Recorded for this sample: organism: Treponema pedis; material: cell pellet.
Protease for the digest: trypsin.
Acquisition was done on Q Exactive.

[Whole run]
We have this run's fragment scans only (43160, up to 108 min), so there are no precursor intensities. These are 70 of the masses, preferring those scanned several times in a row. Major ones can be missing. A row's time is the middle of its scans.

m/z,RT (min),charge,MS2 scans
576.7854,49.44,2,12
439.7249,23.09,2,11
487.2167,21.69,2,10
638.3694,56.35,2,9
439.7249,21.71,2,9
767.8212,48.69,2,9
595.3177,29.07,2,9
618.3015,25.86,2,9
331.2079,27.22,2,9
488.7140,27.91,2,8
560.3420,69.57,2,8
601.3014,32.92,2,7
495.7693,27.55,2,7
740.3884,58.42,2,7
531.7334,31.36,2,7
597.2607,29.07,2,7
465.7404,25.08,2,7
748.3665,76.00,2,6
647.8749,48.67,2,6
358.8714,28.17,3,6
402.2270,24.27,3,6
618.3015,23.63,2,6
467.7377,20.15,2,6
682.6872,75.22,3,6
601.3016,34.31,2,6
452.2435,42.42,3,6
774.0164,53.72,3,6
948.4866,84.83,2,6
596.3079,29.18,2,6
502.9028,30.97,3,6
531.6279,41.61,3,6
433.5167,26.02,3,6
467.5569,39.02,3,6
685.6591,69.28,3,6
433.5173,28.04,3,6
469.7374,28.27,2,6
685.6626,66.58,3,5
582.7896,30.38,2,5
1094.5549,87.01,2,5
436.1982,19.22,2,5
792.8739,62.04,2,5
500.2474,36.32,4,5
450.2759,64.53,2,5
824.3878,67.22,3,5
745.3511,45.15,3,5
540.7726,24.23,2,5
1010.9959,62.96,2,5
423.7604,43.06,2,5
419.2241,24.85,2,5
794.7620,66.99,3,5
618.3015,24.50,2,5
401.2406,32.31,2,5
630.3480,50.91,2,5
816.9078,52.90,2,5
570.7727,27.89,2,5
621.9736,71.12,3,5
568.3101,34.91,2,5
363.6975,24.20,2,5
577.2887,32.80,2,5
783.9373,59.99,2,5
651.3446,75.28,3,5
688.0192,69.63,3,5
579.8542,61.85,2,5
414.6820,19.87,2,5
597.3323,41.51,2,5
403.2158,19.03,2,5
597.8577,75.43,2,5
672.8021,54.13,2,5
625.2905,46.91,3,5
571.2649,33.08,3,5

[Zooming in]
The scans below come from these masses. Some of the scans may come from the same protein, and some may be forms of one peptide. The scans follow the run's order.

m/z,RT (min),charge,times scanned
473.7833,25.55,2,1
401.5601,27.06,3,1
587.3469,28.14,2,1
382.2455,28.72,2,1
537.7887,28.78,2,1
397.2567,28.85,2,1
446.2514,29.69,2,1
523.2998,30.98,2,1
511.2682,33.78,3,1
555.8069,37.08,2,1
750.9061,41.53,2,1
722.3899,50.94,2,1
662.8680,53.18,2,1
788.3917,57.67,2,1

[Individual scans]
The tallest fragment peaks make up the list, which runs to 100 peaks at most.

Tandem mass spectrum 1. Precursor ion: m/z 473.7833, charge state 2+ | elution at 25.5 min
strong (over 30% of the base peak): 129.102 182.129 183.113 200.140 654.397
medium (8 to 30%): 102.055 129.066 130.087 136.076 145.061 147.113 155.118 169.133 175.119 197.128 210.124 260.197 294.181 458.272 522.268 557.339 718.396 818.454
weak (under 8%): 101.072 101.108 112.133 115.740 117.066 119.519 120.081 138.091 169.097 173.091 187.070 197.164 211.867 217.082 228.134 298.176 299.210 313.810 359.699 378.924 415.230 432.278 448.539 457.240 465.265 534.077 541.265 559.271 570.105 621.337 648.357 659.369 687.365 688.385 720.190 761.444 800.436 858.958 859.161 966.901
Likeliest peptide: KGLTDTALK [99%]
From: DNA-directed RNA polymerase subunit beta' (rpoC, S5ZS96, Treponema pedis)
Interpreted peaks:
- y1, 147.113
- y2, 260.197
- y4, 432.278
- y6, 648.357
- y7, 761.444
- y8, 818.454
- b3, 299.210
- b7, 687.365
- b8, 800.436
- y1-H2O, 129.102
- y1-NH3, 130.087
- b2-NH3, 169.097
- a1, 101.108
- a7, 659.369
- p-NH3++, 465.265

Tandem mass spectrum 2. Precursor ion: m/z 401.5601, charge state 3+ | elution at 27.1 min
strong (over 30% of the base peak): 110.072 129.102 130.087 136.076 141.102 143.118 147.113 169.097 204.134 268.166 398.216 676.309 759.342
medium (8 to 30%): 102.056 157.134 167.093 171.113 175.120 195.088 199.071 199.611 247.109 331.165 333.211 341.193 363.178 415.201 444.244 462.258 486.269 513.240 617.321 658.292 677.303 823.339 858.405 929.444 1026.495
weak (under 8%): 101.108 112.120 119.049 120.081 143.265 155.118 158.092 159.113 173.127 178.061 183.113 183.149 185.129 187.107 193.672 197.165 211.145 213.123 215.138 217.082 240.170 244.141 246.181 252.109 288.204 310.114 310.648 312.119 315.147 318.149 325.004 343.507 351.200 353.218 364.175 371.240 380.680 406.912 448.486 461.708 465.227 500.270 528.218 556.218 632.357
Likeliest peptide: KIEEAGIESVK [90%]
From: DNA-directed RNA polymerase subunit beta' (rpoC, S5ZS96, Treponema pedis)
Interpreted peaks:
- y1, 147.113
- y2, 246.181
- y3, 333.211
- y4, 462.258
- y6, 632.357
- b4, 500.270
- y1-H2O, 129.102
- y1-NH3, 130.087
- y4-H2O, 444.244
- b3-H2O, 353.218
- a1, 101.108
- imm E, 102.056
Likely interfering peptide: IPAVM[Oxidation]YDGHGK, charge 3, m/z 401.87; its peaks: y2 204.134, b2 211.145, y3 341.193, y4 398.216, y5 513.240, y7 823.339

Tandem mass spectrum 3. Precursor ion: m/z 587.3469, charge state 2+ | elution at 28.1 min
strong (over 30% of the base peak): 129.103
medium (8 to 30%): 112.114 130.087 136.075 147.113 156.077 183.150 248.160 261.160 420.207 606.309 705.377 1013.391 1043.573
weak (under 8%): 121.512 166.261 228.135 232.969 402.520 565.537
Likeliest peptide: KVQIVSVGDTK [99%]
From: DNA-directed RNA polymerase subunit beta' (rpoC, S5ZS96, Treponema pedis)
Interpreted peaks:
- y1, 147.113
- y2, 248.160
- y4, 420.207
- y6, 606.309
- y7, 705.377
- y1-H2O, 129.103
- y1-NH3, 130.087

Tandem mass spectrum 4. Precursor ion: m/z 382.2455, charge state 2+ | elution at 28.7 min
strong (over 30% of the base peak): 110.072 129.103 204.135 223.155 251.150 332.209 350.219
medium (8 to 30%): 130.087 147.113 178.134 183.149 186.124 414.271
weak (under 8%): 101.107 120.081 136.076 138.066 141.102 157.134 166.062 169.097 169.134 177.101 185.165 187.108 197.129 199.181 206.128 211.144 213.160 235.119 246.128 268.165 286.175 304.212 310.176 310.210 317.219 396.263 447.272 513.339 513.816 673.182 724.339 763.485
Likeliest peptide: HLVPIGK [99%]
From: DNA-directed RNA polymerase subunit beta' (rpoC, S5ZS96, Treponema pedis)
Interpreted peaks:
- y1, 147.113
- y2, 204.135
- y3, 317.219
- y4, 414.271
- y5, 513.339
- b2, 251.150
- b3, 350.219
- b4, 447.272
- y1-H2O, 129.103
- y1-NH3, 130.087
- y2-H2O, 186.124
- y2-NH3, 187.108
- y4-H2O, 396.263
- b3-H2O, 332.209
- a2, 223.155
- p, 763.485
- int VP-CO, 169.134
- int PI-CO, 183.149
- int LV-CO, 185.165
- int VP, 197.129
- int PI, 211.144
- int LV, 213.160
- int PIG, 268.165
- int LVP, 310.210
- imm K, 101.107
- imm H, 110.072

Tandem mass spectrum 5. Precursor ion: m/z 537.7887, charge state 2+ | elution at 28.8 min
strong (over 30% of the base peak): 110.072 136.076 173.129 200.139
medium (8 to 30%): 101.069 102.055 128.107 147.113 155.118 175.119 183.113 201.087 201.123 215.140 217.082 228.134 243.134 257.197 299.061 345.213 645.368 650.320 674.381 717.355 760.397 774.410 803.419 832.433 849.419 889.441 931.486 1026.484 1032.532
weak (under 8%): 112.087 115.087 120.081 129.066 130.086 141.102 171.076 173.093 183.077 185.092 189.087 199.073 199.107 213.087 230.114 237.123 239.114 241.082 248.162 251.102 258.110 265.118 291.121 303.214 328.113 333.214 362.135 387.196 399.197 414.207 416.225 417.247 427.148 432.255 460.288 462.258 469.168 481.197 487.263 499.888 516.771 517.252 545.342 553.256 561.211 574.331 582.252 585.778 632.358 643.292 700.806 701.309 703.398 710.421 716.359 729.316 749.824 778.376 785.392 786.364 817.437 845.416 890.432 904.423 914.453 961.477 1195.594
Relative to scan 2, the neutral mass is about 128.10 Da lighter. The peaks in common include that scan's y1, y3, y4 and y6.
Likeliest peptide: IEEAGIESVK [90%]
From: DNA-directed RNA polymerase subunit beta' (rpoC, S5ZS96, Treponema pedis)
Interpreted peaks:
- y1, 147.113
- y3, 333.214
- y4, 462.258
- y6, 632.358
- y7, 703.398
- y8, 832.433
- y9, 961.477
- b2, 243.134
- y1-NH3, 130.086
- a2, 215.140
- imm E, 102.055
Likely interfering peptide: TVTDYTQEEIERK, charge 3, m/z 537.94; its peaks: b2 201.123, y2 303.214, y3 432.255, y4 545.342, y5 674.381, y7 931.486, y8 1032.532, y9 1195.594

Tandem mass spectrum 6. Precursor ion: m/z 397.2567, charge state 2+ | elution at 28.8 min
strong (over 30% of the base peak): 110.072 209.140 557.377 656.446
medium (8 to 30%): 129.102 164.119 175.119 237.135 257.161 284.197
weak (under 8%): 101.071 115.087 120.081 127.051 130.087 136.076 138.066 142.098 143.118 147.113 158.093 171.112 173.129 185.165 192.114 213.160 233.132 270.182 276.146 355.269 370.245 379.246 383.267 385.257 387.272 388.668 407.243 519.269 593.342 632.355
Likeliest peptide: HVGIIVR [95%]
From: DNA-directed RNA polymerase subunit beta' (rpoC, S5ZS96, Treponema pedis)
Interpreted peaks:
- y1, 175.119
- y3, 387.272
- y5, 557.377
- y6, 656.446
- b2, 237.135
- b4, 407.243
- y1-NH3, 158.093
- y2-NH3, 257.161
- y3-NH3, 370.245
- b3-H2O, 276.146
- a2, 209.140
- a4, 379.246
- int GI-CO, 143.118
- int GI, 171.112
- int IV-CO, 185.165
- int IV, 213.160
- int VGI, 270.182
- int GII, 284.197
- int VGII, 383.267
- imm H, 110.072

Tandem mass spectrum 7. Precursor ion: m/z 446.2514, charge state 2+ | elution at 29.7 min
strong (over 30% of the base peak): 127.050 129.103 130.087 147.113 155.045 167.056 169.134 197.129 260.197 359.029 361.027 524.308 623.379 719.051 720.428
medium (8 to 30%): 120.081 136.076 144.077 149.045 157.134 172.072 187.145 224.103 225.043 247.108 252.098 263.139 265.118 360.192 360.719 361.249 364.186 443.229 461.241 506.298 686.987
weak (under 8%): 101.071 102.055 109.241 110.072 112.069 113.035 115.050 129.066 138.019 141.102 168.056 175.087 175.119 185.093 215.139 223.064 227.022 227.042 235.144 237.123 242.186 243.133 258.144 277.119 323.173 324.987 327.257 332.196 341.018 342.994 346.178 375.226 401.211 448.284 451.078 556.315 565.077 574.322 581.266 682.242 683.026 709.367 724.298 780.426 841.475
Likeliest peptide: GNPVYTLK [99%]
From: DNA-directed RNA polymerase subunit beta' (rpoC, S5ZS96, Treponema pedis)
Interpreted peaks:
- y1, 147.113
- y2, 260.197
- y3, 361.249
- y4, 524.308
- y5, 623.379
- y6, 720.428
- y6++, 360.719
- b2, 172.072
- y1-H2O, 129.103
- y1-NH3, 130.087
- y2-H2O, 242.186
- y4-H2O, 506.298
- b2-NH3, 155.045
- b3-NH3, 252.098
- a2, 144.077
- int VYT-H2O, 346.178
- int PVY, 360.192
- int VYT, 364.186
- int PVYT, 461.241
- int PVYTL, 574.322
- imm Y, 136.076

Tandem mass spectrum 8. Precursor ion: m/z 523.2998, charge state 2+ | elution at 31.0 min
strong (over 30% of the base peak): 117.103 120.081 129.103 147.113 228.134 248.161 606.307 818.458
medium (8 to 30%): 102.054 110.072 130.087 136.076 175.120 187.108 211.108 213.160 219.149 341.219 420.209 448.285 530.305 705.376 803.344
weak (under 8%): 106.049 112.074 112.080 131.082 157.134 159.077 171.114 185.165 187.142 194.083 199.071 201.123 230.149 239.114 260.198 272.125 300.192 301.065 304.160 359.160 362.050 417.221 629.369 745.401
Relative to scan 3, the neutral mass is about 128.09 Da lighter. The peaks in common include that scan's y1, y2, y4, y6 and y7.
Likeliest peptide: VQIVSVGDTK [99%]
From: DNA-directed RNA polymerase subunit beta' (rpoC, S5ZS96, Treponema pedis)
Interpreted peaks:
- y1, 147.113
- y2, 248.161
- y4, 420.209
- y6, 606.307
- y7, 705.376
- y8, 818.458
- b2, 228.134
- b3, 341.219
- y1-H2O, 129.103
- y1-NH3, 130.087
- y2-H2O, 230.149
- b2-NH3, 211.108
- int IV-CO, 185.165
- int VS, 187.108
- int IV, 213.160
- int VGD, 272.125
- int IVS, 300.192

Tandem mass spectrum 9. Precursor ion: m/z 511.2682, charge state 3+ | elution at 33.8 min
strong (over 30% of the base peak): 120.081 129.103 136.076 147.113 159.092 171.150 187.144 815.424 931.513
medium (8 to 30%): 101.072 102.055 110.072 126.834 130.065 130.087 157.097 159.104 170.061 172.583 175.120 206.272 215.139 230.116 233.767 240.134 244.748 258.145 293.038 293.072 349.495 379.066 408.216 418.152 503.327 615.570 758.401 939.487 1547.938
Likeliest peptide: no confident match

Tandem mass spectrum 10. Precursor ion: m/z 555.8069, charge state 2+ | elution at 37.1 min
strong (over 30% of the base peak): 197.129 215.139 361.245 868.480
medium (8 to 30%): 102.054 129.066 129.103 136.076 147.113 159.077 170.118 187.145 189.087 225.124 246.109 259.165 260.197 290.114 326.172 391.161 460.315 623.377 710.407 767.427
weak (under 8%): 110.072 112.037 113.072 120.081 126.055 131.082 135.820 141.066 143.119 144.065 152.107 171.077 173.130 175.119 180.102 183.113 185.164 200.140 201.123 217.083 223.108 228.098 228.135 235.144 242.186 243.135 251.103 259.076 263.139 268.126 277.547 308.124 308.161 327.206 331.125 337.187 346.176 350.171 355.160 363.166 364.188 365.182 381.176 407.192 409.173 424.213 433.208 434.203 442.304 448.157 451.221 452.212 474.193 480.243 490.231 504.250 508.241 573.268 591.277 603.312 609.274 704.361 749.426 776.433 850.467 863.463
Likeliest peptide: EITGSYVTLK [99%]
From: DNA-directed RNA polymerase subunit beta' (rpoC, S5ZS96, Treponema pedis)
Interpreted peaks:
- y1, 147.113
- y2, 260.197
- y3, 361.245
- y4, 460.315
- y5, 623.377
- y6, 710.407
- y7, 767.427
- y8, 868.480
- b2, 243.135
- y1-H2O, 129.103
- y2-H2O, 242.186
- y4-H2O, 442.304
- y7-H2O, 749.426
- y8-H2O, 850.467
- b2-H2O, 225.124
- b3-H2O, 326.172
- a1, 102.054
- a2, 215.139
- int TG-CO, 131.082
- int TG-H2O, 141.066
- int TG, 159.077
- int VT-CO, 173.130
- int VT-H2O, 183.113
- int VT, 201.123
- int SY-CO, 223.108
- int TGS-H2O, 228.098
- int YV-CO, 235.144
- int TGS, 246.109
- int SY, 251.103
- int YV, 263.139
- int GSY-H2O, 290.114
- int GSY, 308.124
- int YVT-H2O, 346.176
- int SYV, 350.171
- int YVT, 364.188
- int GSYV, 407.192
- int TGSY, 409.173
- int SYVT, 451.221
- imm Y, 136.076

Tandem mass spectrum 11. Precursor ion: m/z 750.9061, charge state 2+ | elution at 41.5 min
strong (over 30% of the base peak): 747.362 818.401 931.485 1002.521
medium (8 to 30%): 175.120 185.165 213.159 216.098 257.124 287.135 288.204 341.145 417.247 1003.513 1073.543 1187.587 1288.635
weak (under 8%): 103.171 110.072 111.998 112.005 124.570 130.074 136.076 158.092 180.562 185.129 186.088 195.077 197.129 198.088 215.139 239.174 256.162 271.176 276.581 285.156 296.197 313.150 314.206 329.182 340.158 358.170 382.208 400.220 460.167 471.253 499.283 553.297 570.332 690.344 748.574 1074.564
Likeliest peptide: VLTNAAIAGSADELR [99%]
From: DNA-directed RNA polymerase subunit beta' (rpoC, S5ZS96, Treponema pedis)
Interpreted peaks:
- y1, 175.120
- y2, 288.204
- y3, 417.247
- y6, 690.344
- y7, 747.362
- y8, 818.401
- y9, 931.485
- y10, 1002.521
- y11, 1073.543
- y12, 1187.587
- y13, 1288.635
- b2, 213.159
- b3, 314.206
- b5, 499.283
- b6, 570.332
- y1-NH3, 158.092
- y2-NH3, 271.176
- y3-NH3, 400.220
- b3-H2O, 296.197
- b6-NH3, 553.297
- a2, 185.165
- int AI, 185.129
- int NA, 186.088
- int LT-H2O, 197.129
- int TN-H2O, 198.088
- int LT, 215.139
- int TN, 216.098
- int NAA, 257.124
- int TNA, 287.135
- int LTN, 329.182
- int TNAA, 358.170

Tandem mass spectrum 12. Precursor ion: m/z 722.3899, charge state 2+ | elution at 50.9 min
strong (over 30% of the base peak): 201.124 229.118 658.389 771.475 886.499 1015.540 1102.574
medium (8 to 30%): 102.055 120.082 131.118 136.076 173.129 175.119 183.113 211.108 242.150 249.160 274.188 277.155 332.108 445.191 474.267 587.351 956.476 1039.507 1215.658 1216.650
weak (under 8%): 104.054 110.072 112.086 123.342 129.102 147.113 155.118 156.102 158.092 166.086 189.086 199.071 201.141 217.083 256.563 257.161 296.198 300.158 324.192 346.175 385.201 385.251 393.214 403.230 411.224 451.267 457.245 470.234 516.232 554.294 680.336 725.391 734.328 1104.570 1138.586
Likeliest peptide: EVLSEDIAIAEVR [99%]
From: DNA-directed RNA polymerase subunit beta' (rpoC, S5ZS96, Treponema pedis)
Interpreted peaks:
- y1, 175.119
- y2, 274.188
- y3, 403.230
- y4, 474.267
- y5, 587.351
- y6, 658.389
- y7, 771.475
- y8, 886.499
- y9, 1015.540
- y10, 1102.574
- y11, 1215.658
- b2, 229.118
- y1-NH3, 158.092
- y2-NH3, 257.161
- y4-NH3, 457.245
- b2-H2O, 211.108
- b3-H2O, 324.192
- b4-H2O, 411.224
- a1, 102.055
- a2, 201.124
- int SE-CO, 189.086
- int SE-H2O, 199.071
- int SE, 217.083
- int SED, 332.108
- int LSED, 445.191
- imm R-NH3, 112.086

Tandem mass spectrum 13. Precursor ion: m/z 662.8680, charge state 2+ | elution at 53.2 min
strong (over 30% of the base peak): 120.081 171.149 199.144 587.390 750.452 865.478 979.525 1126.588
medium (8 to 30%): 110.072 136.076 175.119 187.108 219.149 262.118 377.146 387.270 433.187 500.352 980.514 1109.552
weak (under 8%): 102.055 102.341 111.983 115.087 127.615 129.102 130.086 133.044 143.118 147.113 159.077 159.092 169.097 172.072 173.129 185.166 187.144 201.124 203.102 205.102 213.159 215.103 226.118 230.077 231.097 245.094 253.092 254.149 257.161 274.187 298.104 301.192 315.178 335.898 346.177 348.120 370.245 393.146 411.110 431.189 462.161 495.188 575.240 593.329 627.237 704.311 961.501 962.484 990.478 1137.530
Likeliest peptide: VVFNDYSIIVR [99%]
From: DNA-directed RNA polymerase subunit beta' (rpoC, S5ZS96, Treponema pedis)
Interpreted peaks:
- y1, 175.119
- y2, 274.187
- y3, 387.270
- y4, 500.352
- y5, 587.390
- y6, 750.452
- y7, 865.478
- y8, 979.525
- y9, 1126.588
- b2, 199.144
- y2-NH3, 257.161
- y3-NH3, 370.245
- y8-H2O, 961.501
- y8-NH3, 962.484
- y9-NH3, 1109.552
- a2, 171.149
- int SI-CO, 173.129
- int IV-CO, 185.166
- int SI, 201.124
- int IV, 213.159
- int ND, 230.077
- int FN, 262.118
- int FND, 377.146
- imm F, 120.081
- imm Y, 136.076

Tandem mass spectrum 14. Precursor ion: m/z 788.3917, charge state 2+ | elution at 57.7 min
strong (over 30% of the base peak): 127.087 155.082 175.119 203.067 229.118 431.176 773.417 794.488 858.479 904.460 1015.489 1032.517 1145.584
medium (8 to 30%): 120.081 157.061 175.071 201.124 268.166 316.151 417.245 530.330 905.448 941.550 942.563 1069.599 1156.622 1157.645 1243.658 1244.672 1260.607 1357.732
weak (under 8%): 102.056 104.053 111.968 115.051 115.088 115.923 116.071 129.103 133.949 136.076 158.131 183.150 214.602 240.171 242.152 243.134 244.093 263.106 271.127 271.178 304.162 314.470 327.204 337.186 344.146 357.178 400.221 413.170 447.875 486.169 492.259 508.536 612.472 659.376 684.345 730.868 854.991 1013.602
Likeliest peptide: SDLDIQMNEILER [99%]
From: DNA-directed RNA polymerase subunit beta' (rpoC, S5ZS96, Treponema pedis)
Interpreted peaks:
- y1, 175.119
- y2, 304.162
- y3, 417.245
- y4, 530.330
- y5, 659.376
- y6, 773.417
- y7, 904.460
- y8, 1032.517
- y9, 1145.584
- b2, 203.067
- b3, 316.151
- b4, 431.176
- y3-NH3, 400.221
- y8-NH3, 1015.489
- b4-H2O, 413.170
- a2, 175.071
- int DL-CO, 201.124
- int DL, 229.118
- int IQ, 242.152
- int EI, 243.134
- int NE, 244.093
- int DLD, 344.146
- int DIQ, 357.178
- imm E, 102.056
- imm M, 104.053

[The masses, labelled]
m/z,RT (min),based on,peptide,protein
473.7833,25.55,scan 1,KGLTDTALK,rpoC
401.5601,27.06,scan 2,KIEEAGIESVK,rpoC
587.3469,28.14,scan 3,KVQIVSVGDTK,rpoC
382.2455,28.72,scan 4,HLVPIGK,rpoC
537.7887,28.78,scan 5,IEEAGIESVK,rpoC
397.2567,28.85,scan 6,HVGIIVR,rpoC
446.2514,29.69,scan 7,GNPVYTLK,rpoC
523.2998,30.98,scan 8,VQIVSVGDTK,rpoC
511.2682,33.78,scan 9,unknown,-
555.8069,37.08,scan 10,EITGSYVTLK,rpoC
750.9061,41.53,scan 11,VLTNAAIAGSADELR,rpoC
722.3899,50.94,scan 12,EVLSEDIAIAEVR,rpoC
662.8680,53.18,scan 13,VVFNDYSIIVR,rpoC
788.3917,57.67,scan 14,SDLDIQMNEILER,rpoC

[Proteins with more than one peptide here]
- Scans 1, 2, 3, 4, 5, 6, 7, 8, 10, 11, 12, 13 and 14: 13 peptides of DNA-directed RNA polymerase subunit beta' (rpoC, S5ZS96, Treponema pedis). These scans cover residues 750-758, 840-850, 919-939, 979-986, 990-1002, 1197-1203, 1261-1267, 1272-1282, 1340-1354 and 1386-1398 of its 1424 residues.